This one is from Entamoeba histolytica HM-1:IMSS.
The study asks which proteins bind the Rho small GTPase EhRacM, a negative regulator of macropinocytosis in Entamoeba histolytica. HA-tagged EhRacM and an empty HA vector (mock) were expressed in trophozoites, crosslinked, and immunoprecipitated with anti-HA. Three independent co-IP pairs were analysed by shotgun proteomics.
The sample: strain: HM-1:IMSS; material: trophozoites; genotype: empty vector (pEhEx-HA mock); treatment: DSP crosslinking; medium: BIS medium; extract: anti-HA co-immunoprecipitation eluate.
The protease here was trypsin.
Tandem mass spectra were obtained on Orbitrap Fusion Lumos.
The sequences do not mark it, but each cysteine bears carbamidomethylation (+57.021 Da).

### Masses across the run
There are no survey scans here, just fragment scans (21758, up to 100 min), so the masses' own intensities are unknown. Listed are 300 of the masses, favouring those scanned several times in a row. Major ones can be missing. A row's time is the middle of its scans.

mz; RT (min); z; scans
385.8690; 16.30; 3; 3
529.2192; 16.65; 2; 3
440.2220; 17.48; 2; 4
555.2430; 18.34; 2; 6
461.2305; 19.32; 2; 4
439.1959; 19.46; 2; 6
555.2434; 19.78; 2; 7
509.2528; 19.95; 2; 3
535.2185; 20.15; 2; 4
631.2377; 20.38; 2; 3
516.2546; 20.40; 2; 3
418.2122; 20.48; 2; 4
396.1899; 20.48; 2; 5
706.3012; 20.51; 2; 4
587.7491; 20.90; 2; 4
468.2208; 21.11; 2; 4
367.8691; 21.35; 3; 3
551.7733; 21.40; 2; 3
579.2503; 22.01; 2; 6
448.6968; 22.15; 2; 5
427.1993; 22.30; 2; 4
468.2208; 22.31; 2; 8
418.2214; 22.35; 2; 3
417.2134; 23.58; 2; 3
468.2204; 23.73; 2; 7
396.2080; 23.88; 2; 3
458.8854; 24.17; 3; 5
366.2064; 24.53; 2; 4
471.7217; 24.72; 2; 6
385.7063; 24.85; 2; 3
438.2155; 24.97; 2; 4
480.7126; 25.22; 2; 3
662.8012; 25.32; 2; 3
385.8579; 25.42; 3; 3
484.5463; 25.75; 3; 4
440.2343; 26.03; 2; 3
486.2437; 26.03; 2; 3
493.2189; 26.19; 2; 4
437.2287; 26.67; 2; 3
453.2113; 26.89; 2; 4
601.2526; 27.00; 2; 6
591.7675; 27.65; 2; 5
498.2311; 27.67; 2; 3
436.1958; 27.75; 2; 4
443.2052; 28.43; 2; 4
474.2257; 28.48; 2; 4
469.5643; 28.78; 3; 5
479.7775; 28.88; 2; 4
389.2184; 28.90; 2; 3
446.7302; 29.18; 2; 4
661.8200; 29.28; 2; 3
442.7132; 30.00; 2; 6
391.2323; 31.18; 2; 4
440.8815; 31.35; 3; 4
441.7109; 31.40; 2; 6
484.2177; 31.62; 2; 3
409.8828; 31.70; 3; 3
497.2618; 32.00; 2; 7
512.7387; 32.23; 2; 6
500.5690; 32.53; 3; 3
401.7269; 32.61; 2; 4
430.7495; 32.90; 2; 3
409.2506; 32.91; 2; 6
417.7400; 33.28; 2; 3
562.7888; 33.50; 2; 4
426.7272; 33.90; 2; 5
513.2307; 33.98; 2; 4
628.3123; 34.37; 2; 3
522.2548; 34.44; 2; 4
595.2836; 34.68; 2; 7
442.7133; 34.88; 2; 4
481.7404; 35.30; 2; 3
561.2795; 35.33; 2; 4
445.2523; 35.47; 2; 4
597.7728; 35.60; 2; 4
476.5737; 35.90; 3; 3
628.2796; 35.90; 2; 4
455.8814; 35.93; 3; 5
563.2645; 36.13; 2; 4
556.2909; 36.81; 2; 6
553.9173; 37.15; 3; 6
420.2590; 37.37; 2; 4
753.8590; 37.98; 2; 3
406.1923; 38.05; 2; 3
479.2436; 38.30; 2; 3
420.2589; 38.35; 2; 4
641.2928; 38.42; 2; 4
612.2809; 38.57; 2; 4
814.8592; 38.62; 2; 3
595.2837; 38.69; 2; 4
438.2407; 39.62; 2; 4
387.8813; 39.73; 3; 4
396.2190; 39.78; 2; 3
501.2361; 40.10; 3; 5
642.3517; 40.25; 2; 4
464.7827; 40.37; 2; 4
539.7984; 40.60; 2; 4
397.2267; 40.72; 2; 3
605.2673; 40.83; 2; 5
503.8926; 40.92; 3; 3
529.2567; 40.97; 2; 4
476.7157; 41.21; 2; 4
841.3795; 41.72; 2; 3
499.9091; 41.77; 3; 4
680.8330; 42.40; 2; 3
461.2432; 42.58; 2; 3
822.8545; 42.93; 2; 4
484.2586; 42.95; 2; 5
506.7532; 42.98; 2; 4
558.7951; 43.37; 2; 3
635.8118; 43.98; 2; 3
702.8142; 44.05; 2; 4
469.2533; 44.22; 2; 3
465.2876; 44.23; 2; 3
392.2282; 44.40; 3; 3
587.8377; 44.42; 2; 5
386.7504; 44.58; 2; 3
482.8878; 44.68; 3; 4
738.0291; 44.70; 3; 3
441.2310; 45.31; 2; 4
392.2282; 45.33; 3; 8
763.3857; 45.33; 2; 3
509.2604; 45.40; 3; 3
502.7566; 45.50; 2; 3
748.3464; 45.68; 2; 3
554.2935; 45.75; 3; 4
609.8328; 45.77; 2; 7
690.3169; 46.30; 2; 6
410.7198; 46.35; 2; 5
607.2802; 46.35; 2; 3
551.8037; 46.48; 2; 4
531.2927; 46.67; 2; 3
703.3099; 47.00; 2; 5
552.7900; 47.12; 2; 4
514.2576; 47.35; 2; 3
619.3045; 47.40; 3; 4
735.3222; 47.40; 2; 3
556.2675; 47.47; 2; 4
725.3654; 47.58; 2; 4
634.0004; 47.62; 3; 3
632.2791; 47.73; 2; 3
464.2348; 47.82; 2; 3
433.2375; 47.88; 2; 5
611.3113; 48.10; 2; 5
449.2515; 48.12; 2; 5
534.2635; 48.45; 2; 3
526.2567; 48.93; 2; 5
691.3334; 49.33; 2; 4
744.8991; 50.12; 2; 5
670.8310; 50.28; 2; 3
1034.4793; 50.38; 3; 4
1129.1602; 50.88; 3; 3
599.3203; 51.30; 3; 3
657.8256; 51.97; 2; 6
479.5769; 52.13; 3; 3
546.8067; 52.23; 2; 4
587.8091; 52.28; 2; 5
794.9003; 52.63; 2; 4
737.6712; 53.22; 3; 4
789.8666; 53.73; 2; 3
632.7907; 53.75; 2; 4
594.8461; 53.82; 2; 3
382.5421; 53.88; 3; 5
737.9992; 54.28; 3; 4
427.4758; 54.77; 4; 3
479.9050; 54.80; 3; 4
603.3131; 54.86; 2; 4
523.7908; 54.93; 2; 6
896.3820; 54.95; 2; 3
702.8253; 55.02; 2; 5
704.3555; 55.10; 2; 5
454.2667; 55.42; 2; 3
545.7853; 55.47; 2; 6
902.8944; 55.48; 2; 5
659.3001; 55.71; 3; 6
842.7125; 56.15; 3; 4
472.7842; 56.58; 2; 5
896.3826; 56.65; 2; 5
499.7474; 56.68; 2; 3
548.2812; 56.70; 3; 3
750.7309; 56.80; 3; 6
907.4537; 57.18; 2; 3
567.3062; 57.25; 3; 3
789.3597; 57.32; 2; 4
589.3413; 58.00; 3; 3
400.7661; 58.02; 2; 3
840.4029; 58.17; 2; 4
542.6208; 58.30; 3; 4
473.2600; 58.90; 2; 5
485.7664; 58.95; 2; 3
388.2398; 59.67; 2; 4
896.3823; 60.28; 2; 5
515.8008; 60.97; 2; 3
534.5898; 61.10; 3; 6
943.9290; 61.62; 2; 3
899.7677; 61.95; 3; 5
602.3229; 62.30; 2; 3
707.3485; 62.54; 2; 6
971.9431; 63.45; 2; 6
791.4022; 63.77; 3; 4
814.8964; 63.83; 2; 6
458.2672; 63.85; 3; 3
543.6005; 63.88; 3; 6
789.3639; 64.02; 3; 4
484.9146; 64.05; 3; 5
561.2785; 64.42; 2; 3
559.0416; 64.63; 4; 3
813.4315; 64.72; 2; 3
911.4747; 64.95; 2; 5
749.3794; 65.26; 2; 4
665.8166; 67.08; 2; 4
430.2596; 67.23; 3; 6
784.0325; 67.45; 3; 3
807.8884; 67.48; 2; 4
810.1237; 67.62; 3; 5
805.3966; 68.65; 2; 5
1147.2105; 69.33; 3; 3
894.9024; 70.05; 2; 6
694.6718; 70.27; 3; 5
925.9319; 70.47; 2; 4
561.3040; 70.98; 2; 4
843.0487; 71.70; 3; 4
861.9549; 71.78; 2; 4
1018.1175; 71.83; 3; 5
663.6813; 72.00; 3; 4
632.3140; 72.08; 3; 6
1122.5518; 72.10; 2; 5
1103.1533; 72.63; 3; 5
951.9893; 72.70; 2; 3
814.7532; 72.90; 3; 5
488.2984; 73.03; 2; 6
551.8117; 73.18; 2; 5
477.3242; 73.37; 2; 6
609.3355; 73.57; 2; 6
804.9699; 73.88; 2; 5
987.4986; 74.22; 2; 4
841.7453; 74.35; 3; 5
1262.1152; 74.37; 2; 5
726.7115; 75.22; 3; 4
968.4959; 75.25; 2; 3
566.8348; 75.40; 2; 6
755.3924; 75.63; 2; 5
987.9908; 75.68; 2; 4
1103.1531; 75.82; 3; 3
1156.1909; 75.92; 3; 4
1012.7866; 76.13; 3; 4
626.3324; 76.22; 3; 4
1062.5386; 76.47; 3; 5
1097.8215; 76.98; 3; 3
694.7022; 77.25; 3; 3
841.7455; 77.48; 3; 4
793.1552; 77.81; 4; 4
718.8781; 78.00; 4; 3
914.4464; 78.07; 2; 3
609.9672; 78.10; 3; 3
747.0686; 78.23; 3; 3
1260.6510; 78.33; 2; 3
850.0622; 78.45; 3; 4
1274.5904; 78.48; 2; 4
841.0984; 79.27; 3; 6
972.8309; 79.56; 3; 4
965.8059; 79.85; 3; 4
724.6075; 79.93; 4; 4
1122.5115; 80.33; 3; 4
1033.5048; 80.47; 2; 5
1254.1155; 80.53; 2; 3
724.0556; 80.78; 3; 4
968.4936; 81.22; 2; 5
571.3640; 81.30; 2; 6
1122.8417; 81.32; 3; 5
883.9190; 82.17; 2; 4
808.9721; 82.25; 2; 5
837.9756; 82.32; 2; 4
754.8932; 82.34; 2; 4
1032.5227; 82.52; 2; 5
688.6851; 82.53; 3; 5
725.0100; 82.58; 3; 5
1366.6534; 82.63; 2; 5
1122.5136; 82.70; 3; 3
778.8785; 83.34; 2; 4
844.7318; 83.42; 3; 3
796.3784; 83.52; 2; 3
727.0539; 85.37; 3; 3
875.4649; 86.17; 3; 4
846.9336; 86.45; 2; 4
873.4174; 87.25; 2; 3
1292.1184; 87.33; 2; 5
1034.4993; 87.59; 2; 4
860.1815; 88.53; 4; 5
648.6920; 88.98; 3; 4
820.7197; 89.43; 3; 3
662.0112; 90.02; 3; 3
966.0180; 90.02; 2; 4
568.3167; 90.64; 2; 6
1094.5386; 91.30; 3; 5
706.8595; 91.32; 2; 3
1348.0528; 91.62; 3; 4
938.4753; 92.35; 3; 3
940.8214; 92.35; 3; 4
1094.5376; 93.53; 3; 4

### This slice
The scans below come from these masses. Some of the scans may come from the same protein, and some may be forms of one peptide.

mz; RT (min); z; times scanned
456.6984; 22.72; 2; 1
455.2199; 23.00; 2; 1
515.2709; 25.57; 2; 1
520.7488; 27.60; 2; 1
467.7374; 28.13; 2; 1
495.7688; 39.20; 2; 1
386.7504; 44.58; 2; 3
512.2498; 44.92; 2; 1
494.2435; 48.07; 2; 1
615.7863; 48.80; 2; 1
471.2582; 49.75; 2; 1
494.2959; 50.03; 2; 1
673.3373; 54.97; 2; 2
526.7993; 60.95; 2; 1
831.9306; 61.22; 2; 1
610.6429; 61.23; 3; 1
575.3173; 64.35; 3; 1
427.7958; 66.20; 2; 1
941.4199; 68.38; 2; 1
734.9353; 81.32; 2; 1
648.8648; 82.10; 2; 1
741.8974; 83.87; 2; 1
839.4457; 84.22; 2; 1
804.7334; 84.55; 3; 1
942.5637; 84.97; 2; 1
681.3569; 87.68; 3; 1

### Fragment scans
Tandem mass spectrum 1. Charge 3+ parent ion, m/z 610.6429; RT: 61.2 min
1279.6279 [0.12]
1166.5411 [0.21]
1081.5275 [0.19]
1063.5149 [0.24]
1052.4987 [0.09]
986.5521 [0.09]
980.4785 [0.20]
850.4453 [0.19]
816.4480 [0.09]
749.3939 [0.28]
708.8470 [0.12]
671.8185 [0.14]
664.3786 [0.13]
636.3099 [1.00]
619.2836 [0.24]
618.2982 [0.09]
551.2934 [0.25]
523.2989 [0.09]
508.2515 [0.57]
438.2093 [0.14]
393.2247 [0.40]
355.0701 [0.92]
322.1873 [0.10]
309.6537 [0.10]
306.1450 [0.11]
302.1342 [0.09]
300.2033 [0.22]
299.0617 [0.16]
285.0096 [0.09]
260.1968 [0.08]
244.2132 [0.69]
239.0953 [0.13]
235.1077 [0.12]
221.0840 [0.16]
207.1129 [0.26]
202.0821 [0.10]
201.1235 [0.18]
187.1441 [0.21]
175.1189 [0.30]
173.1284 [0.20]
Peptide matches:
* LSNVHINSDTLQDAFR: 99%
Protein: Leucine rich repeat protein (EHI_042890, C4M657)
Labelled peaks: a2 = 173.1284, y1 = 175.1189, b2 = 201.1235, internal SN = 202.0821, y5-H2O 2+ = 309.6537, y2 = 322.1873, y3 = 393.2247, internal SNVH = 438.2093, y4 = 508.2515, a5 = 523.2989, b5 = 551.2934, y5-H2O = 618.2982, y5-NH3 = 619.2836, y5 = 636.3099, b6 = 664.3786, y12 2+ = 708.8470, y6 = 749.3939, y7 = 850.4453, b9 = 980.4785, y9 = 1052.4987, b10-H2O = 1063.5149, b10 = 1081.5275, y10 = 1166.5411, y11 = 1279.6279

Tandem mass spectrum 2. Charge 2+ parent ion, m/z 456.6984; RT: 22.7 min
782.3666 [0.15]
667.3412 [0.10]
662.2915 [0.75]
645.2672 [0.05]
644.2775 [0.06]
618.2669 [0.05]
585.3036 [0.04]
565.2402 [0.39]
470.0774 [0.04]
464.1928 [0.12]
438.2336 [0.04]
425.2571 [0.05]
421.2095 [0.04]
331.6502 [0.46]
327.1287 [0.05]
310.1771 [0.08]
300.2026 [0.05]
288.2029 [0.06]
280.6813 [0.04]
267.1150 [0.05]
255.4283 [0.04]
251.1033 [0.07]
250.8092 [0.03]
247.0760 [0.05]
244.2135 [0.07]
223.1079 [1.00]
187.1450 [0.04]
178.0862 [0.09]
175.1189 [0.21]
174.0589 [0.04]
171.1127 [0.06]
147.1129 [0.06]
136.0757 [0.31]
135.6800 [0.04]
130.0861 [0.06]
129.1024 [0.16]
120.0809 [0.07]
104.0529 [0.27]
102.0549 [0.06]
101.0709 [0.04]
Peptide matches:
* SYPTCER: 95%
Protein: Uncharacterized protein (EHI_052990, B1N3J6)
Labelled peaks: Imm-E = 102.0549, Imm-Y = 136.0757, y1 = 175.1189, a2 = 223.1079, b2 = 251.1033, y5 2+ = 331.6502, y3 = 464.1928, y4 = 565.2402, y5-H2O = 644.2775, y5-NH3 = 645.2672, y5 = 662.2915

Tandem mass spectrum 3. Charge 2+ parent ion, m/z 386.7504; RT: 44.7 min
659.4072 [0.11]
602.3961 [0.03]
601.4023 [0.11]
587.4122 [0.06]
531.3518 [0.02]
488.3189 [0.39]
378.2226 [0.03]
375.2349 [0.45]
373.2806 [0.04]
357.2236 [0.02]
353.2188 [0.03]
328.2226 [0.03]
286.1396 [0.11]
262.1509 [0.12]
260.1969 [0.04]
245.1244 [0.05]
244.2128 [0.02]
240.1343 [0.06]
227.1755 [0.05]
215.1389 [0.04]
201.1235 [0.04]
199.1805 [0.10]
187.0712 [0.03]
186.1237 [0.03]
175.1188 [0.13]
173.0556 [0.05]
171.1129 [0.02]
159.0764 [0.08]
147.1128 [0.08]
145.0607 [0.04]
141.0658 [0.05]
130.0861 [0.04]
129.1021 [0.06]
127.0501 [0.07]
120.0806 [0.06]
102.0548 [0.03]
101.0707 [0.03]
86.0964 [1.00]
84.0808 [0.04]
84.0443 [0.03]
Peptide matches:
* IGTQLLK: 40%
* LGLQTIK: 30%
Protein: Acetyltransferase, GNAT family (EHI_133980, C4M1M7), if the peptide is right
Labelled peaks (top candidate): Imm-Q-NH3 = 84.0443, Imm-K-NH3 = 84.0808, Imm-L/I = 86.0964, Imm-Q = 101.0707, y1-H2O = 129.1021, y1-NH3 = 130.0861, y1 = 147.1128, b2 = 171.1129, y2 = 260.1969, y3 = 373.2806, y6 = 659.4072

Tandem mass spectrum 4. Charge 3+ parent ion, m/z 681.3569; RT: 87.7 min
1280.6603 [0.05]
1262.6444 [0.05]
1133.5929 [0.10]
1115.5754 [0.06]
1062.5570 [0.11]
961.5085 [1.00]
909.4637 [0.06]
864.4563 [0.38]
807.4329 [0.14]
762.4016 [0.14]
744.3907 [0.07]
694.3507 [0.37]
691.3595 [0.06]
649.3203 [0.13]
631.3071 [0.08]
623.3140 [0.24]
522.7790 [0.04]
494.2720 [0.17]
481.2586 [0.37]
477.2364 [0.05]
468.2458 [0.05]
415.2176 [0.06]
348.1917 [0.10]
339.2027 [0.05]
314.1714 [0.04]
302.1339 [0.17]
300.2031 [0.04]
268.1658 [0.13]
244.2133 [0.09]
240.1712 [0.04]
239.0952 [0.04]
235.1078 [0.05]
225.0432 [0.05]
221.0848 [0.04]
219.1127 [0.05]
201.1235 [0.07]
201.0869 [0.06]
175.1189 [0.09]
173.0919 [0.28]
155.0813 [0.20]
Peptide matches:
* TAELYALFATPGLAEATFR: 99%
Protein: AP-5 complex subunit zeta-1 C-terminal TPR domain-containing protein (EHI_178870, C4LUV1)
Labelled peaks: b2-H2O = 155.0813, b2 = 173.0919, y1 = 175.1189, internal AE = 201.0869, internal FA = 219.1127, internal YA = 235.1078, internal PGL = 268.1658, b3 = 302.1339, internal AEL = 314.1714, internal PGLA = 339.2027, internal LYA = 348.1917, b4 = 415.2176, internal PGLAE = 468.2458, internal AELY = 477.2364, y9 2+ = 481.2586, y4 = 494.2720, y10-H2O 2+ = 522.7790, y5 = 623.3140, b6-H2O = 631.3071, b6 = 649.3203, y6 = 694.3507, b7-H2O = 744.3907, b7 = 762.4016, y7 = 807.4329, y8 = 864.4563, b8 = 909.4637, y9 = 961.5085, y10 = 1062.5570, y11-H2O = 1115.5754, y11 = 1133.5929, y12-H2O = 1262.6444, y12 = 1280.6603

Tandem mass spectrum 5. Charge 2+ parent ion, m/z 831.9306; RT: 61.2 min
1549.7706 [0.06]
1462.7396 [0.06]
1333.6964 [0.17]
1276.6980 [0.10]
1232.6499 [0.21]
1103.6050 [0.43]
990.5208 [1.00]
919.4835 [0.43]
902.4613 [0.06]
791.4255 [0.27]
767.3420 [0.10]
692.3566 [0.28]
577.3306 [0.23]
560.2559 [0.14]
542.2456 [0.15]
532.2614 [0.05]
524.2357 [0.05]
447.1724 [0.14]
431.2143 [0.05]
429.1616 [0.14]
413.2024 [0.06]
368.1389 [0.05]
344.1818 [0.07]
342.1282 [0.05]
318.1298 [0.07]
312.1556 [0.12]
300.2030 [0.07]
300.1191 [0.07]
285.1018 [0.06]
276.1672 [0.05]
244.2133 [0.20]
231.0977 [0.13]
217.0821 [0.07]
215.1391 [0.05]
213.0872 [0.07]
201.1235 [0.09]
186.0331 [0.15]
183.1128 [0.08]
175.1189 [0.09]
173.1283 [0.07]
Peptide matches:
* ISETEIAQVDSTITR: 99%
Protein: AP-5 complex subunit zeta-1 C-terminal TPR domain-containing protein (EHI_178870, C4LUV1)
Labelled peaks: a2 = 173.1283, y1 = 175.1189, b2-H2O = 183.1128, b2 = 201.1235, internal ET-H2O = 213.0872, internal TI = 215.1391, internal SE = 217.0821, internal ET = 231.0977, y2 = 276.1672, internal SET-H2O = 300.1191, b3-H2O = 312.1556, internal SET = 318.1298, internal TEI = 344.1818, b4-H2O = 413.2024, b4 = 431.2143, internal SETE = 447.1724, a5 = 532.2614, b5-H2O = 542.2456, b5 = 560.2559, y5 = 577.3306, y6 = 692.3566, y7 = 791.4255, y8-NH3 = 902.4613, y8 = 919.4835, y9 = 990.5208, y10 = 1103.6050, y11 = 1232.6499, y12 = 1333.6964, y13 = 1462.7396, y14 = 1549.7706

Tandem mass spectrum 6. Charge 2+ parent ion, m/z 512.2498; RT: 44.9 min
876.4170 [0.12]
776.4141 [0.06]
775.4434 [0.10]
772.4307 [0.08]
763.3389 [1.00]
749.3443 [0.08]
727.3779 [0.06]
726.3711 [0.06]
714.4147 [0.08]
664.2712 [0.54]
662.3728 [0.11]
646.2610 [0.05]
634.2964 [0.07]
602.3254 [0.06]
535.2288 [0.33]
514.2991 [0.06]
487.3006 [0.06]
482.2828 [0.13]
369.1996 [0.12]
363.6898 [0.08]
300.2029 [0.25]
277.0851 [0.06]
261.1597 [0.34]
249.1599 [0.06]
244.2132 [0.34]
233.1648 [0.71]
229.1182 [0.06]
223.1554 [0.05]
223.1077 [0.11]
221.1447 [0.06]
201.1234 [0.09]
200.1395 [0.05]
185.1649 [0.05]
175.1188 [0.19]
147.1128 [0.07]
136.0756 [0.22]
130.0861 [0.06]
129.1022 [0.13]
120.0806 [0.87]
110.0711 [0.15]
Peptide matches:
* FLVEACRE: 99%
Protein: Calmodulin, putative (EHI_117470, B1N2S2)
Labelled peaks: Imm-F = 120.0806, internal VE-CO = 201.1234, internal VE = 229.1182, a2 = 233.1648, b2 = 261.1597, y4 = 535.2288, y5-H2O = 646.2610, y5 = 664.2712, y6 = 763.3389, y7 = 876.4170

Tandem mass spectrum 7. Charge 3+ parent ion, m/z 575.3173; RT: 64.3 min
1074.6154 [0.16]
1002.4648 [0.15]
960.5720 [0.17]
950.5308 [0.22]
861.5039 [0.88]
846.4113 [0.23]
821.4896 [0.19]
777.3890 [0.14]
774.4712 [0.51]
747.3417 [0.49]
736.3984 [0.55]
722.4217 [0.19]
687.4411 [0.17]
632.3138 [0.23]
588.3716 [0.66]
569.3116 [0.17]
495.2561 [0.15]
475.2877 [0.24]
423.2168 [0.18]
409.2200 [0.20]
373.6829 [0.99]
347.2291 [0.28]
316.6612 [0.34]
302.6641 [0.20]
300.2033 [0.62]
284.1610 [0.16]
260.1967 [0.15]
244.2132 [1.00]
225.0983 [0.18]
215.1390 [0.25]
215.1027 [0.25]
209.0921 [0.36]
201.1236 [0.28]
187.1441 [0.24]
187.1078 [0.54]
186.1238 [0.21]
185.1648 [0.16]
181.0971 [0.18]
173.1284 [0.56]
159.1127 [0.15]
Peptide matches:
* QPSLSHNVSSVLQSIK: 99%
Protein: AP-5 complex subunit zeta-1 C-terminal TPR domain-containing protein (EHI_178870, C4LUV1)
Labelled peaks: internal VS-CO = 159.1127, internal SL-CO = 173.1284, internal VS = 187.1078, internal SL = 201.1236, b2-NH3 = 209.0921, internal SH = 225.0983, y2 = 260.1967, b6-H2O 2+ = 316.6612, y3 = 347.2291, b7-H2O 2+ = 373.6829, b8-H2O 2+ = 423.2168, y4 = 475.2877, b5-H2O = 495.2561, precursor-H2O 3+ = 569.3116, y5 = 588.3716, b6-H2O = 632.3138, y6 = 687.4411, b7-NH3 = 747.3417, y7 = 774.4712, b8-NH3 = 846.4113, y8 = 861.5039, y9 = 960.5720, y10 = 1074.6154

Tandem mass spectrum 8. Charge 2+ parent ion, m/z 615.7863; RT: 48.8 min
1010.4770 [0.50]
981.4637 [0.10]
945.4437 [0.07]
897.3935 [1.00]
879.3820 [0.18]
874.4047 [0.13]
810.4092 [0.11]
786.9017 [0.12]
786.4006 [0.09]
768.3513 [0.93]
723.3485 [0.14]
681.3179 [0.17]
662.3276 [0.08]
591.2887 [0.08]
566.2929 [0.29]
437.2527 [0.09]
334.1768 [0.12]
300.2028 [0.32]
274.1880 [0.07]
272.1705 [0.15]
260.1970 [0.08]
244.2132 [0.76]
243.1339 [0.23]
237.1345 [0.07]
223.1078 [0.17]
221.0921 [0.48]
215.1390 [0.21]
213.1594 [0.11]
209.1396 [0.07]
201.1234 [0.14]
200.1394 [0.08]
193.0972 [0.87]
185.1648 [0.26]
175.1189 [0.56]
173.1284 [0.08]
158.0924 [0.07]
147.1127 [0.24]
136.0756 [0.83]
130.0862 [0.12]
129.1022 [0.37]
Peptide matches:
* GYLESDEYVR: 99%
Protein: Uncharacterized protein (EHI_104450, C4LZ56)
Labelled peaks: Imm-Y = 136.0756, y1-NH3 = 158.0924, y1 = 175.1189, a2 = 193.0972, internal LE-CO = 215.1390, b2 = 221.0921, internal LE = 243.1339, y2 = 274.1880, b3 = 334.1768, y3 = 437.2527, y4 = 566.2929, y5 = 681.3179, y6 = 768.3513, y7-H2O = 879.3820, y7 = 897.3935, y8 = 1010.4770

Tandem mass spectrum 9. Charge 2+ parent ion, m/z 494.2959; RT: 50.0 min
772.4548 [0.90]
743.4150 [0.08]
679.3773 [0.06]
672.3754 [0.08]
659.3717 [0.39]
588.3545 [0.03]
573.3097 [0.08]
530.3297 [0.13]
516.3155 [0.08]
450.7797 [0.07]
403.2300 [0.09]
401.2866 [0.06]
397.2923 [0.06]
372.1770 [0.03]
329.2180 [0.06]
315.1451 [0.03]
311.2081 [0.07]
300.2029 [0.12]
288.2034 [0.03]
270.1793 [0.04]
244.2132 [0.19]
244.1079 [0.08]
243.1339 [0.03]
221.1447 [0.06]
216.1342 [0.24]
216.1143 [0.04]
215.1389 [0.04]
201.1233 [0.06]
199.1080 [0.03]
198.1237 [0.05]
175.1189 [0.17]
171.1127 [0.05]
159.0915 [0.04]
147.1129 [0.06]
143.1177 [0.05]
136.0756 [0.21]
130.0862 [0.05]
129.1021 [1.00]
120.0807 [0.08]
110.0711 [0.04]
Peptide matches:
* SKLEELLR: 98%
Protein: AP-5 complex subunit zeta-1 C-terminal TPR domain-containing protein (EHI_178870, C4LUV1)
Labelled peaks: y1 = 175.1189, b2-H2O = 198.1237, b2-NH3 = 199.1080, internal LE-CO = 215.1389, b2 = 216.1342, internal LE = 243.1339, y2 = 288.2034, b3-H2O = 311.2081, b3 = 329.2180, internal LEE = 372.1770, y3 = 401.2866, y7 2+ = 450.7797, y4 = 530.3297, y5 = 659.3717, y6 = 772.4548

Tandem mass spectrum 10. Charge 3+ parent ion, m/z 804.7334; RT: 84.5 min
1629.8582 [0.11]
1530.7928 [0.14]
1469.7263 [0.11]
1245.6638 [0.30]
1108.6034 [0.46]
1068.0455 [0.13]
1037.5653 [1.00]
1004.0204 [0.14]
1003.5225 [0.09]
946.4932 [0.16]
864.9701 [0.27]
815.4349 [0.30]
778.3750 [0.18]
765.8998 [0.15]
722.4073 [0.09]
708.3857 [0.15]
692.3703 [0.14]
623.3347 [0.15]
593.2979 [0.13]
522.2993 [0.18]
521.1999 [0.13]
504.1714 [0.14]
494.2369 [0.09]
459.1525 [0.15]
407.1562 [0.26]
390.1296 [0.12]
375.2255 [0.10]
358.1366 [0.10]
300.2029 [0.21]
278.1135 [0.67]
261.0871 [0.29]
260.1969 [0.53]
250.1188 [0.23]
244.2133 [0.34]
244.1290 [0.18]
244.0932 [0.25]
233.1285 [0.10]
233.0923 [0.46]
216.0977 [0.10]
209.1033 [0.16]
Peptide matches:
* YNENYVVDGLHAPAFSIFDIK: 99%
Protein: Uncharacterized protein (EHI_104450, C4LZ56)
Labelled peaks: internal HA = 209.1033, internal NE-CO = 216.0977, internal NE = 244.0932, a2 = 250.1188, y2 = 260.1969, b2-NH3 = 261.0871, b2 = 278.1135, internal NEN = 358.1366, y3 = 375.2255, b3-NH3 = 390.1296, b3 = 407.1562, b4-NH3 = 504.1714, b4 = 521.1999, y11 2+ = 623.3347, y13 2+ = 708.3857, y6 = 722.4073, y14 2+ = 765.8998, y15 2+ = 815.4349, y16 2+ = 864.9701, y17 2+ = 946.4932, y18 2+ = 1003.5225, y18 2+ iso1 = 1004.0204, y9 = 1037.5653, y19 2+ = 1068.0455, y10 = 1108.6034, y11 = 1245.6638, y14 = 1530.7928, y15 = 1629.8582

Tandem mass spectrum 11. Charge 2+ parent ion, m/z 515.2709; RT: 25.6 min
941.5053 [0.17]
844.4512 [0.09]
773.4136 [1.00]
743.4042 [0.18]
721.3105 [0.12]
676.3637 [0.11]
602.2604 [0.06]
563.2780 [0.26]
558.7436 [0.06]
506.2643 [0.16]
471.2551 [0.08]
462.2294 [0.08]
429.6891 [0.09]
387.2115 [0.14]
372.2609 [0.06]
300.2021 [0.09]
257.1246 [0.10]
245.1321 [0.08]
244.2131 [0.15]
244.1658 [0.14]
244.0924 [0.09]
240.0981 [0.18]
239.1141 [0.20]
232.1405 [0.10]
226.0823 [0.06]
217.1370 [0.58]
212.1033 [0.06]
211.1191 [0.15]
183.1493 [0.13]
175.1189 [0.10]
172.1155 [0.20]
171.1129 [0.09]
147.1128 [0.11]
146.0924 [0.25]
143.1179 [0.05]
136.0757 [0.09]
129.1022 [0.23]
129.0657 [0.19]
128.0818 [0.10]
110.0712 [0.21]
Peptide matches:
* QQPLTTEGR: 99%
Protein: AP-5 complex subunit zeta-1 C-terminal TPR domain-containing protein (EHI_178870, C4LUV1)
Labelled peaks: y1 = 175.1189, y2 = 232.1405, b2-H2O = 239.1141, b2-NH3 = 240.0981, b2 = 257.1246, y7 2+ = 387.2115, y4 = 462.2294, precursor-H2O 2+ = 506.2643, y5 = 563.2780, y6 = 676.3637, y7 = 773.4136
Further peaks fit a co-eluting peptide: MIENNPTGAQDKPK/3 at m/z 514.93, with y1 = 147.1128, y2 = 244.1658, b2 = 245.1321, y3 = 372.2609, b5 = 602.2604, y7 = 743.4042, y8 = 844.4512, y9 = 941.5053

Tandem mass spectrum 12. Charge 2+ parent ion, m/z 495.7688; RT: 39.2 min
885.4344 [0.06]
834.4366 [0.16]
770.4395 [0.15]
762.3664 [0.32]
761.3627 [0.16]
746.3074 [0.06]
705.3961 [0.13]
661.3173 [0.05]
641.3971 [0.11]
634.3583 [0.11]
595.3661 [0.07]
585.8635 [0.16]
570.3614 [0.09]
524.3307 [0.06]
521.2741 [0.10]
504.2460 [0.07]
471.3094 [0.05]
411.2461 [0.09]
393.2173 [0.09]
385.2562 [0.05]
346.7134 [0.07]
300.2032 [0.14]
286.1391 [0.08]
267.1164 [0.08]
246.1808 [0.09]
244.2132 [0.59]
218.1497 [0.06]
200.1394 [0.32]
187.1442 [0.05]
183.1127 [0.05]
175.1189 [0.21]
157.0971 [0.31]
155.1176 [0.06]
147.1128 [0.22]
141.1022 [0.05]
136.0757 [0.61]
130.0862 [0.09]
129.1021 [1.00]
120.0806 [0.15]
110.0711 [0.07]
Peptide matches:
* GVEALQM[Oxidation]VK: 99%
Protein: Leucine rich repeat protein (EHI_042890, C4M657)
Labelled peaks: a2 = 129.1021, y1-NH3 = 130.0862, y1 = 147.1128, b2 = 157.0971, y2 = 246.1808, b3 = 286.1391, y3 = 393.2173, y4-NH3 = 504.2460, y4 = 521.2741, y5-CH4SO = 570.3614, y5 = 634.3583, y6-CH4SO = 641.3971, y6 = 705.3961, y7-CH4SO = 770.4395, y7 = 834.4366

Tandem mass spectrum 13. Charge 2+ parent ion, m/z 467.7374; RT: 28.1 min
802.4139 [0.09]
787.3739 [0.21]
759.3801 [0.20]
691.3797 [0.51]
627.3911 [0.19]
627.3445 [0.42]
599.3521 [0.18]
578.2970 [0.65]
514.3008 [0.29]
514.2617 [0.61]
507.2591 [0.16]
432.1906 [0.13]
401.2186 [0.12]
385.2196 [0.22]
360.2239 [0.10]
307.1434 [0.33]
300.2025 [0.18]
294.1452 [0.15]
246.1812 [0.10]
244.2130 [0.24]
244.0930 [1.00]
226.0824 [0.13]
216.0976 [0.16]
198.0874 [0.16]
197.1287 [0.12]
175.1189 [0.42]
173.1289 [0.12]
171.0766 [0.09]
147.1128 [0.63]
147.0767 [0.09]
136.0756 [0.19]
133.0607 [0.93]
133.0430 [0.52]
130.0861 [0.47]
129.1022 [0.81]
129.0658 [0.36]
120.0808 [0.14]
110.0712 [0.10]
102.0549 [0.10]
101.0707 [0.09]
Peptide matches:
* ENLM[Oxidation]NVAK: 65%
Protein: F-box/WD domain containing protein (EHI_110540, C4LUA3), if the peptide is right
Labelled peaks: a1 = 102.0549, y1-H2O = 129.1022, y1-NH3 = 130.0861, y1 = 147.1128, a2 = 216.0976, b2-H2O = 226.0824, b2 = 244.0930, internal M[Oxidation]NVA = 432.1906, y5-CH4SO = 514.3008, y5 = 578.2970, y6 = 691.3797

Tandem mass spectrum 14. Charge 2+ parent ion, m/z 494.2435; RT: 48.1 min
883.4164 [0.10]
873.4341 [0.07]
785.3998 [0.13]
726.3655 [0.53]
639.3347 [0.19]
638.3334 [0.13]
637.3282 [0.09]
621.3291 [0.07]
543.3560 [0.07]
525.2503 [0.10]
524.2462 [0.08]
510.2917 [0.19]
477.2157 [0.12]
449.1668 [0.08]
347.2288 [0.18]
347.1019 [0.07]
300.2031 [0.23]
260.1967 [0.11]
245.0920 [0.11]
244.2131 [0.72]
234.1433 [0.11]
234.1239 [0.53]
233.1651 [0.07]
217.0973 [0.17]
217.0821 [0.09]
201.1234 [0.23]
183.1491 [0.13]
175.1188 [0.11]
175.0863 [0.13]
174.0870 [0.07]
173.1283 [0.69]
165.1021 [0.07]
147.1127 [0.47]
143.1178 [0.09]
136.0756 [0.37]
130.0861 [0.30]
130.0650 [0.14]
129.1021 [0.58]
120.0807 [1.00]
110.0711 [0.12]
Peptide matches:
* NFSEYSLK: 99%
Protein: Leucine rich repeat protein (EHI_042890, C4M657)
Labelled peaks: Imm-F = 120.0807, y1-H2O = 129.1021, y1-NH3 = 130.0861, Imm-Y = 136.0756, y1 = 147.1127, internal SL-CO = 173.1283, internal SL = 201.1234, internal SE = 217.0821, a2 = 234.1239, b2-NH3 = 245.0920, y2 = 260.1967, y3 = 347.2288, y4 = 510.2917, y5-H2O = 621.3291, y5 = 639.3347, y6 = 726.3655, y7 = 873.4341

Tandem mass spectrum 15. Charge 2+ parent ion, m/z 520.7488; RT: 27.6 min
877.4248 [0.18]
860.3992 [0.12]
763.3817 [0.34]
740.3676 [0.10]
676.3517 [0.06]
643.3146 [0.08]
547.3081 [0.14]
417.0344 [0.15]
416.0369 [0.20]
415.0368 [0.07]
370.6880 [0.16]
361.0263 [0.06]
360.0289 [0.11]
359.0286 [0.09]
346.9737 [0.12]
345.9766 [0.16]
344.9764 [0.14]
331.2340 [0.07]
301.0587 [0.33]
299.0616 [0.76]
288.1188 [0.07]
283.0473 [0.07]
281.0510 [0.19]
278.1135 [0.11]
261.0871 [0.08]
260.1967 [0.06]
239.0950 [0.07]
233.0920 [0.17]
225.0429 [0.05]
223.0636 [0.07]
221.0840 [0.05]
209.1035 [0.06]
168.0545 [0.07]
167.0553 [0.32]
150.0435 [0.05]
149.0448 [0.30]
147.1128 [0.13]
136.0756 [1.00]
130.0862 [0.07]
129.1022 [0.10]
Peptide matches:
* YNSESEALK: 99%
Protein: AP-5 complex subunit zeta-1 C-terminal TPR domain-containing protein (EHI_178870, C4LUV1)
Labelled peaks: y1-H2O = 129.1022, y1-NH3 = 130.0862, Imm-Y = 136.0756, y1 = 147.1128, y2 = 260.1967, b2-NH3 = 261.0871, b2 = 278.1135, internal SEA = 288.1188, y3 = 331.2340, y5 = 547.3081, y6 = 676.3517, y7 = 763.3817, y8-NH3 = 860.3992, y8 = 877.4248

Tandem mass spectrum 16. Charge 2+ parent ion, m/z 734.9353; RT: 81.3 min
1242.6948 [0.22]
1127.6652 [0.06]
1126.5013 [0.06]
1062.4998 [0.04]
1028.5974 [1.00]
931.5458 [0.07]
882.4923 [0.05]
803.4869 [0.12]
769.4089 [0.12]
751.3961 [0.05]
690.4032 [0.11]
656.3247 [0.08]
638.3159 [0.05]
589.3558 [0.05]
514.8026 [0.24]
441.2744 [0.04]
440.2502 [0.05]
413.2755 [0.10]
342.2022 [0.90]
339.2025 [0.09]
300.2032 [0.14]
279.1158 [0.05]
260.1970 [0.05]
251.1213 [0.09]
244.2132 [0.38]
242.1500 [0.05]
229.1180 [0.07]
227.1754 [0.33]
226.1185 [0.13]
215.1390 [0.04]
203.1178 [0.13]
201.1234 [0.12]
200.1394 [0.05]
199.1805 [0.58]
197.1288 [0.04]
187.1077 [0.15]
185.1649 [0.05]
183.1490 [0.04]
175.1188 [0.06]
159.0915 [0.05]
Peptide matches:
* LIDVPQLTSELIK: 99%
Protein: Uncharacterized protein (EHI_052990, B1N3J6)
Labelled peaks: internal VP = 197.1288, a2 = 199.1805, internal ID-CO = 201.1234, internal LT = 215.1390, internal PQ = 226.1185, b2 = 227.1754, internal ID = 229.1180, internal QL = 242.1500, y2 = 260.1970, internal PQL = 339.2025, b3 = 342.2022, a4 = 413.2755, internal PQLT = 440.2502, b4 = 441.2744, y9 2+ = 514.8026, y5 = 589.3558, internal PQLTSE = 656.3247, y6 = 690.4032, y7 = 803.4869, y8 = 931.5458, y9 = 1028.5974, y10 = 1127.6652, y11 = 1242.6948

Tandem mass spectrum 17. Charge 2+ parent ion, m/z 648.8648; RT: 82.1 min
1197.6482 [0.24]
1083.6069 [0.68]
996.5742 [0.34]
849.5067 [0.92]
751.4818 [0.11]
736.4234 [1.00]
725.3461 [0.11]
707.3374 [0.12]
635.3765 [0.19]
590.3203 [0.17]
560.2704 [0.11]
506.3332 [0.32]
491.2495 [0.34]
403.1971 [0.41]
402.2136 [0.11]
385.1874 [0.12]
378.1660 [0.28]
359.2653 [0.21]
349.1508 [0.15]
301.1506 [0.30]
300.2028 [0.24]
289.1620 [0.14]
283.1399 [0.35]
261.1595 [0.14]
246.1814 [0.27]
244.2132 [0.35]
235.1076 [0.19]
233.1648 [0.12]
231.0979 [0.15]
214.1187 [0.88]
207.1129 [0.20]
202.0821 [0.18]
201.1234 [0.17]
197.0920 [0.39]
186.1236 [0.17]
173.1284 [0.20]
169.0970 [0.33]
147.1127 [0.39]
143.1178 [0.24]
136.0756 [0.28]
Peptide matches:
* VNSFITEFLVK: 99%
Protein: AP-5 complex subunit zeta-1 C-terminal TPR domain-containing protein (EHI_178870, C4LUV1)
Labelled peaks: y1 = 147.1127, a2 = 186.1236, b2-NH3 = 197.0920, internal NS = 202.0821, internal SF-CO = 207.1129, b2 = 214.1187, internal TE = 231.0979, internal FI-CO = 233.1648, internal SF = 235.1076, y2 = 246.1814, internal FI = 261.1595, b3-H2O = 283.1399, b3 = 301.1506, internal NSF = 349.1508, y3 = 359.2653, internal TEF = 378.1660, internal FITE = 491.2495, y4 = 506.3332, y10-H2O 2+ = 590.3203, y5 = 635.3765, y6 = 736.4234, y7 = 849.5067, y8 = 996.5742, y9 = 1083.6069, y10 = 1197.6482

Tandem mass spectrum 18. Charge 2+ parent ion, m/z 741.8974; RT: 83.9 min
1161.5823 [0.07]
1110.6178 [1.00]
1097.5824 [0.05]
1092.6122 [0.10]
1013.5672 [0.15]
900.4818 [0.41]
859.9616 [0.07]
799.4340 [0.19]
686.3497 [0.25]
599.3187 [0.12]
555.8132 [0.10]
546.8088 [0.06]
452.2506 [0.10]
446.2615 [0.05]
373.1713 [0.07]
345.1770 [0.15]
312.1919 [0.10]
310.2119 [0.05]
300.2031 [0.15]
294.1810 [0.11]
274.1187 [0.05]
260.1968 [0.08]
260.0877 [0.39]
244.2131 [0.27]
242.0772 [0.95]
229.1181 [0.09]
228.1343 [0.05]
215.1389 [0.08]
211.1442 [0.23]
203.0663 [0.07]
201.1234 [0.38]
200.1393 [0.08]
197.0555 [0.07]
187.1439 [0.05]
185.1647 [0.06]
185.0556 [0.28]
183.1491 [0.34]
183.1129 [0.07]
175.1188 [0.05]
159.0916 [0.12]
Peptide matches:
* DSGLPLTLSFGTFK: 99%
Protein: Uncharacterized protein (EHI_104450, C4LZ56)
Labelled peaks: internal LS-H2O = 183.1129, internal LP-CO = 183.1491, b2-H2O = 185.0556, internal LT-CO = 187.1439, internal LS = 201.1234, b2 = 203.0663, internal LP = 211.1442, internal LT = 215.1389, b3-H2O = 242.0772, b3 = 260.0877, y2 = 294.1810, internal PLT = 312.1919, a4 = 345.1770, b4 = 373.1713, y4 = 452.2506, y10-H2O 2+ = 546.8088, y10 2+ = 555.8132, y5 = 599.3187, y6 = 686.3497, y7 = 799.4340, y8 = 900.4818, y9 = 1013.5672, y10-H2O = 1092.6122, y10 = 1110.6178

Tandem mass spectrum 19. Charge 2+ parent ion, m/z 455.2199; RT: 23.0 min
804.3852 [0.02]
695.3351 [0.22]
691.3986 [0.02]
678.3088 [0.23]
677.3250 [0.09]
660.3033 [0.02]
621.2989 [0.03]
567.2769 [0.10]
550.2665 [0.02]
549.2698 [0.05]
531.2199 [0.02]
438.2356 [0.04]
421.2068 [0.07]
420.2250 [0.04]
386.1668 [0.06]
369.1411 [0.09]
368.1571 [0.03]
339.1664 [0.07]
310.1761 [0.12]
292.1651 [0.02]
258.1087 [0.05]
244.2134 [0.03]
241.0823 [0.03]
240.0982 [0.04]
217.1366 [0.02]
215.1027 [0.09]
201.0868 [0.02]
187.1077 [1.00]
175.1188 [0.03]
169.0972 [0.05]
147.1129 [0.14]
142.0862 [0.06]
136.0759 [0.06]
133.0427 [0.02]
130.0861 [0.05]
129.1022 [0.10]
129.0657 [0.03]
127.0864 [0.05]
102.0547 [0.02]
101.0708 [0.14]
Peptide matches:
* DVQEQYK: 99%
Protein: Large ribosomal subunit protein uL15C (rpl27a-3, Q9BI14)
Labelled peaks: Imm-Q = 101.0708, Imm-E = 102.0547, y1-H2O = 129.1022, y1-NH3 = 130.0861, Imm-Y = 136.0759, y1 = 147.1129, a2 = 187.1077, b2 = 215.1027, internal QE-H2O = 240.0982, internal QE = 258.1087, y2-H2O = 292.1651, y2 = 310.1761, y5-H2O 2+ = 339.1664, internal QEQ-H2O = 368.1571, internal QEQ = 386.1668, y3-H2O = 420.2250, y3-NH3 = 421.2068, y3 = 438.2356, y4-H2O = 549.2698, y4 = 567.2769, y5-H2O = 677.3250, y5-NH3 = 678.3088, y5 = 695.3351

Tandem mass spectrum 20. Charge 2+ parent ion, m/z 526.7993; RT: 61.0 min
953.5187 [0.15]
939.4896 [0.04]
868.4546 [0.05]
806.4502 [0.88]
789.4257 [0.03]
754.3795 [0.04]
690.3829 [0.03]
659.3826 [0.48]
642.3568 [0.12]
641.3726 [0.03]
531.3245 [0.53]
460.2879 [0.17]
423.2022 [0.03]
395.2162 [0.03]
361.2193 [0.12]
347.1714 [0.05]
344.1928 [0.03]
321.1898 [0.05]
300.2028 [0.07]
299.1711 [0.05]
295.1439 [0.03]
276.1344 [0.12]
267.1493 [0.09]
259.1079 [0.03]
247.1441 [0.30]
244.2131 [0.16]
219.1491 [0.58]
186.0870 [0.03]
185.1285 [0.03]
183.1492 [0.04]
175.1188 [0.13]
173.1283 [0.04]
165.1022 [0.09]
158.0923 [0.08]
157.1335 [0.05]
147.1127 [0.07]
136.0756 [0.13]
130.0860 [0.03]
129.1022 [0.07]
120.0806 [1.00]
Peptide matches:
* VFFQAVSVR: 99%
Protein: AP-5 complex subunit zeta-1 C-terminal TPR domain-containing protein (EHI_178870, C4LUV1)
Labelled peaks: Imm-F = 120.0806, y1-NH3 = 158.0923, y1 = 175.1188, a2 = 219.1491, b2 = 247.1441, internal FF-CO = 267.1493, internal FQ = 276.1344, internal FF = 295.1439, internal QAV = 299.1711, y6-H2O 2+ = 321.1898, y3-NH3 = 344.1928, internal FQA = 347.1714, y3 = 361.2193, y7-NH3 2+ = 395.2162, internal FFQ = 423.2022, y4 = 460.2879, y5 = 531.3245, y6-H2O = 641.3726, y6-NH3 = 642.3568, y6 = 659.3826, y7-NH3 = 789.4257, y7 = 806.4502, y8 = 953.5187

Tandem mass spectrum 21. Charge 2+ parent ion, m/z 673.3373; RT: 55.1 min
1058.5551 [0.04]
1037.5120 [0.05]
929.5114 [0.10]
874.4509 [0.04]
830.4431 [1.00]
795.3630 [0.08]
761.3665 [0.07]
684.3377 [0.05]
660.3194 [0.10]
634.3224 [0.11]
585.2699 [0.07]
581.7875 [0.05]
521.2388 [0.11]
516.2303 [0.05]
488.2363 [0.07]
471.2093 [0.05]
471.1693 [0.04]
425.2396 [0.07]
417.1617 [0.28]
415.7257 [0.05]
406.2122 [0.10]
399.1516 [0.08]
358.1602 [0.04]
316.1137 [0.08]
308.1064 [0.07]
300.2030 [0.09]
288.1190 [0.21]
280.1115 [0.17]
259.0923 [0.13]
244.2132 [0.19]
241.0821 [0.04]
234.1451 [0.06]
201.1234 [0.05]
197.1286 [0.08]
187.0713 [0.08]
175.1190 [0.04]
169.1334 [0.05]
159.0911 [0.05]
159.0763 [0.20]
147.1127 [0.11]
Peptide matches:
* TGEEVPVIDCVK: 99%
Protein: Large ribosomal subunit protein uL15C (rpl27a-3, Q9BI14)
Labelled peaks: y1 = 147.1127, b2 = 159.0763, internal VP-CO = 169.1334, internal GE = 187.0713, internal VP = 197.1286, internal EE-H2O = 241.0821, internal EE = 259.0923, b3 = 288.1190, internal GEE = 316.1137, internal EEV = 358.1602, b4-H2O = 399.1516, y3 = 406.2122, y7 2+ = 415.7257, b4 = 417.1617, internal EVPV = 425.2396, a5 = 488.2363, b5 = 516.2303, y4 = 521.2388, internal PVIDC = 585.2699, y5 = 634.3224, internal PVIDCV = 684.3377, y7 = 830.4431, y8 = 929.5114, y9 = 1058.5551
Further peaks fit a co-eluting peptide: CFYLTPEESAK/2 at m/z 672.81, with b2 = 308.1064, b3 = 471.1693, y6 = 660.3194, y7 = 761.3665, y8 = 874.4509, y9 = 1037.5120

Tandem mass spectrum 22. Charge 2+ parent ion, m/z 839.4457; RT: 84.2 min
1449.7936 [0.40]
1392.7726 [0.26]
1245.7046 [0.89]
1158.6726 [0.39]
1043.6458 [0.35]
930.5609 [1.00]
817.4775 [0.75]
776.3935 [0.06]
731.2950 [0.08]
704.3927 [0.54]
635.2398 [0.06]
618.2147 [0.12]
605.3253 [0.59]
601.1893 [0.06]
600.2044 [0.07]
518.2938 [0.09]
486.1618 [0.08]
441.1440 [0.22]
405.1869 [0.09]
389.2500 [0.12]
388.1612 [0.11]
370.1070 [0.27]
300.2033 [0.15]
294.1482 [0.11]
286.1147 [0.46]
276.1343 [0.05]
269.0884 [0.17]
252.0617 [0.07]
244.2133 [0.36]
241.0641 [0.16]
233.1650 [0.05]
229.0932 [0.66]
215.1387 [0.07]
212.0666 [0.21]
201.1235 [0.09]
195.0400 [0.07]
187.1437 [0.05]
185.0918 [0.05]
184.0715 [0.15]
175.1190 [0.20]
Peptide matches:
* NNGFSDILLVSETLR: 99%
Protein: AP-5 complex subunit zeta-1 C-terminal TPR domain-containing protein (EHI_178870, C4LUV1)
Labelled peaks: y1 = 175.1190, internal TL-CO = 187.1437, b2-NH3 = 212.0666, internal TL = 215.1387, b2 = 229.0932, b3-NH3 = 269.0884, b3 = 286.1147, y3 = 389.2500, y4 = 518.2938, y5 = 605.3253, b6-NH3 = 618.2147, b6 = 635.2398, y6 = 704.3927, b7-NH3 = 731.2950, y7 = 817.4775, y8 = 930.5609, y9 = 1043.6458, y10 = 1158.6726, y11 = 1245.7046, y12 = 1392.7726, y13 = 1449.7936

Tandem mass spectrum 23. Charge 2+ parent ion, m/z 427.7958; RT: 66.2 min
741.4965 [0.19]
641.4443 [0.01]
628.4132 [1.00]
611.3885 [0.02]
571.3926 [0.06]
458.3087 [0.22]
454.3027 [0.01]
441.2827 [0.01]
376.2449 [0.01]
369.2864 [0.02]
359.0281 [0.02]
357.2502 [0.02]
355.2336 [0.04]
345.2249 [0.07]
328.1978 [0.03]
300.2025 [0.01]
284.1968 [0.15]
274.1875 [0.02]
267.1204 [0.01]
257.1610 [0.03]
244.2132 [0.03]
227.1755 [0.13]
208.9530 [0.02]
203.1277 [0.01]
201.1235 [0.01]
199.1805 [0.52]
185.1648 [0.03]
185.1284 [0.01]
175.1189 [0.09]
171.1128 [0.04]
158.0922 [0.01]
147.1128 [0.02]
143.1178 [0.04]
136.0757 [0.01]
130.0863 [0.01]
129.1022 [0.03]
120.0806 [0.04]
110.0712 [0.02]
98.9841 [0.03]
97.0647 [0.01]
Peptide matches:
* LLGIIAVR: 99%
Protein: AP-5 complex subunit zeta-1 C-terminal TPR domain-containing protein (EHI_178870, C4LUV1)
Labelled peaks: internal LG-CO = 143.1178, y1-NH3 = 158.0922, internal LG = 171.1128, y1 = 175.1189, internal IA = 185.1284, a2 = 199.1805, b2 = 227.1755, y2-NH3 = 257.1610, y2 = 274.1875, b3 = 284.1968, y3-NH3 = 328.1978, y3 = 345.2249, internal GIIA = 355.2336, y4-NH3 = 441.2827, y4 = 458.3087, y5 = 571.3926, y6-NH3 = 611.3885, y6 = 628.4132, y7 = 741.4965

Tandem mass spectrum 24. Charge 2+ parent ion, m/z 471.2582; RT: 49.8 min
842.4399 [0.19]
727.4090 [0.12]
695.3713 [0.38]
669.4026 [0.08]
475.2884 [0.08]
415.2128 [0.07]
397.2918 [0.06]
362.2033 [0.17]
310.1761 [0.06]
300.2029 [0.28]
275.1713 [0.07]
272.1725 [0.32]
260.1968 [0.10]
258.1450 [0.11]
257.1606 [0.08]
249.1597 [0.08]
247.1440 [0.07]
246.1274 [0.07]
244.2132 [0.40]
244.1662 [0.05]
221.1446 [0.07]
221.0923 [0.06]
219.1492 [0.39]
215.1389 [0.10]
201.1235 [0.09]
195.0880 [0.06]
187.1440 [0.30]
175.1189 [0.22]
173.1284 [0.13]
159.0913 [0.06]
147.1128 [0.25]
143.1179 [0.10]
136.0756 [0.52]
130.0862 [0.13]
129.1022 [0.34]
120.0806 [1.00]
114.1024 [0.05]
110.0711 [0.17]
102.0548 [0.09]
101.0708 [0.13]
Peptide matches:
* VFGYLSQK: 99%
Protein: Leucine rich repeat protein (EHI_042890, C4M657)
Labelled peaks: Imm-Q = 101.0708, Imm-F = 120.0806, y1-H2O = 129.1022, y1-NH3 = 130.0862, Imm-Y = 136.0756, y1 = 147.1128, internal LS-CO = 173.1284, internal LS = 201.1235, a2 = 219.1492, internal GY = 221.0923, b2 = 247.1440, y2-H2O = 257.1606, y2-NH3 = 258.1450, y2 = 275.1713, y3 = 362.2033, y4 = 475.2884, y6 = 695.3713, y7 = 842.4399

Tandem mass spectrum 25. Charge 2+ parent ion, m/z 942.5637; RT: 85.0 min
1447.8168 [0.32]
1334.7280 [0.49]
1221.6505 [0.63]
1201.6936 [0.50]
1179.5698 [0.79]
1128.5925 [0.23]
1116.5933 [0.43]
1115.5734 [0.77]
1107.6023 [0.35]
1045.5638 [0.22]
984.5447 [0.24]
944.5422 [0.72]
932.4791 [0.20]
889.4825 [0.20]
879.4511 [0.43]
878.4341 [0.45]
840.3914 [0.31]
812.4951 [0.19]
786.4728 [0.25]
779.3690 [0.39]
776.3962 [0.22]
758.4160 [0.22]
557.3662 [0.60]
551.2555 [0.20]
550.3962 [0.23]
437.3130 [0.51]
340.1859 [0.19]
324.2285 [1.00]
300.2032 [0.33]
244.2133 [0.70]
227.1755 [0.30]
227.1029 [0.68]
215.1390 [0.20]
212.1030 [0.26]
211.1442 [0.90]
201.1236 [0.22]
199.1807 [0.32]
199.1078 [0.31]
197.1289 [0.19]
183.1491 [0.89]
Peptide matches:
* LLPILLNYGTGATPSIIK: 99%
Protein: AP-5 complex subunit zeta-1 C-terminal TPR domain-containing protein (EHI_178870, C4LUV1)
Labelled peaks: a2 = 199.1807, b2 = 227.1755, b3 = 324.2285, b4 = 437.3130, b5 = 550.3962, y5 = 557.3662, y8 = 786.4728, y10 = 944.5422, y11 = 1107.6023, y12 = 1221.6505, y13 = 1334.7280, y14 = 1447.8168

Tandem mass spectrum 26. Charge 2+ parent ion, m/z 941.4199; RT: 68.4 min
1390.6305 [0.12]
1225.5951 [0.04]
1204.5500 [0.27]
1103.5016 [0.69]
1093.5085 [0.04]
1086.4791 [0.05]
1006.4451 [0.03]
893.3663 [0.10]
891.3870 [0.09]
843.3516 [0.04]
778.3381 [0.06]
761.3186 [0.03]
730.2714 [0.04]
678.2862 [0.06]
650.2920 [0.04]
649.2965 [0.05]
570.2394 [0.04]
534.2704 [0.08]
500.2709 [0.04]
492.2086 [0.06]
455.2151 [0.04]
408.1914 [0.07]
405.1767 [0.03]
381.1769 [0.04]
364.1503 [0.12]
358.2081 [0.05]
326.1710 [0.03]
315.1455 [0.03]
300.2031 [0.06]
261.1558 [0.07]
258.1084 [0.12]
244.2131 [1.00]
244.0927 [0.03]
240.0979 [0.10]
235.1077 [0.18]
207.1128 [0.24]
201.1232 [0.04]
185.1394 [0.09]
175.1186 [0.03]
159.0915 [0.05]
Peptide matches:
* SFEQWTPLDEDCINK: 99%
Protein: Uncharacterized protein (EHI_104450, C4LZ56)
Labelled peaks: Imm-W = 159.0915, a2 = 207.1128, b2 = 235.1077, internal EQ-H2O = 240.0979, internal EQ = 258.1084, y2 = 261.1558, internal QW = 315.1455, internal PLD = 326.1710, b3 = 364.1503, internal FEQ = 405.1767, internal PLDE = 455.2151, b4 = 492.2086, y4 = 534.2704, internal PLDED = 570.2394, y5 = 649.2965, a5 = 650.2920, b5 = 678.2862, internal PLDEDC = 730.2714, b6-H2O = 761.3186, y6 = 778.3381, y7 = 893.3663, y8 = 1006.4451, b9-H2O = 1086.4791, y9 = 1103.5016, y10 = 1204.5500, y11 = 1390.6305

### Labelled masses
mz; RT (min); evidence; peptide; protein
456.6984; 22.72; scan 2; SYPTCER; Uncharacterized protein (B1N3J6)
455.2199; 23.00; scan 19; DVQEQYK; rpl27a-3
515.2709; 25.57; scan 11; QQPLTTEGR; AP-5 complex subunit zeta-1 C-terminal TPR domain-containing protein (C4LUV1)
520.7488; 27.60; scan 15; YNSESEALK; AP-5 complex subunit zeta-1 C-terminal TPR domain-containing protein (C4LUV1)
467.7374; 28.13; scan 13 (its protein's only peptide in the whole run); ENLM[Oxidation]NVAK (uncertain); F-box/WD domain containing protein (C4LUA3), if the peptide is right (rests on one peptide)
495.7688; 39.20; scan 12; GVEALQM[Oxidation]VK; Leucine rich repeat protein (C4M657)
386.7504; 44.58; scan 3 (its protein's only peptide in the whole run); IGTQLLK (only a guess); Acetyltransferase, GNAT family (C4M1M7), if the peptide is right (rests on one peptide)
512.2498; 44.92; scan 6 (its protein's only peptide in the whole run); FLVEACRE; Calmodulin, putative (B1N2S2) (rests on one peptide)
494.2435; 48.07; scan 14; NFSEYSLK; Leucine rich repeat protein (C4M657)
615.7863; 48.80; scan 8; GYLESDEYVR; Uncharacterized protein (C4LZ56)
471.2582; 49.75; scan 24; VFGYLSQK; Leucine rich repeat protein (C4M657)
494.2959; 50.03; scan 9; SKLEELLR; AP-5 complex subunit zeta-1 C-terminal TPR domain-containing protein (C4LUV1)
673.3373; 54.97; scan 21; TGEEVPVIDCVK; rpl27a-3
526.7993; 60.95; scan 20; VFFQAVSVR; AP-5 complex subunit zeta-1 C-terminal TPR domain-containing protein (C4LUV1)
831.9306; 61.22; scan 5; ISETEIAQVDSTITR; AP-5 complex subunit zeta-1 C-terminal TPR domain-containing protein (C4LUV1)
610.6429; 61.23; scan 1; LSNVHINSDTLQDAFR; Leucine rich repeat protein (C4M657)
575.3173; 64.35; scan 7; QPSLSHNVSSVLQSIK; AP-5 complex subunit zeta-1 C-terminal TPR domain-containing protein (C4LUV1)
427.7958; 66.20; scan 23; LLGIIAVR; AP-5 complex subunit zeta-1 C-terminal TPR domain-containing protein (C4LUV1)
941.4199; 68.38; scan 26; SFEQWTPLDEDCINK; Uncharacterized protein (C4LZ56)
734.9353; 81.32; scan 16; LIDVPQLTSELIK; Uncharacterized protein (B1N3J6)
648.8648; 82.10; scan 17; VNSFITEFLVK; AP-5 complex subunit zeta-1 C-terminal TPR domain-containing protein (C4LUV1)
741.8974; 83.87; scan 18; DSGLPLTLSFGTFK; Uncharacterized protein (C4LZ56)
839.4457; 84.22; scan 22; NNGFSDILLVSETLR; AP-5 complex subunit zeta-1 C-terminal TPR domain-containing protein (C4LUV1)
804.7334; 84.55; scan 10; YNENYVVDGLHAPAFSIFDIK; Uncharacterized protein (C4LZ56)
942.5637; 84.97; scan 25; LLPILLNYGTGATPSIIK; AP-5 complex subunit zeta-1 C-terminal TPR domain-containing protein (C4LUV1)
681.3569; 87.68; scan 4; TAELYALFATPGLAEATFR; AP-5 complex subunit zeta-1 C-terminal TPR domain-containing protein (C4LUV1)

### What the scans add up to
- Scans 1, 12, 14 and 24: 4 peptides of Leucine rich repeat protein (EHI_042890, C4M657). These scans cover residues 49-56, 379-394, 439-447 and 508-515 of its 657 residues.
- Scans 2 and 16: 2 peptides of Uncharacterized protein (EHI_052990, B1N3J6). These scans cover residues 22-28 and 417-429 of its 646 residues.
- Scans 4, 5, 7, 9, 11, 15, 17, 20, 22, 23 and 25: 11 peptides of AP-5 complex subunit zeta-1 C-terminal TPR domain-containing protein (EHI_178870, C4LUV1). These scans cover residues 4-12, 32-49, 139-153, 261-284, 317-342, 445-452, 474-491 and 640-658 of its 699 residues.
- Scans 8, 10, 18 and 26: 4 peptides of Uncharacterized protein (EHI_104450, C4LZ56). These scans cover residues 98-107, 192-205, 327-341 and 480-500 of its 538 residues.
- Scans 19 and 21: 2 peptides of Large ribosomal subunit protein uL15C (rpl27a-3, Q9BI14). These scans cover residues 85-91 and 95-106 of its 149 residues.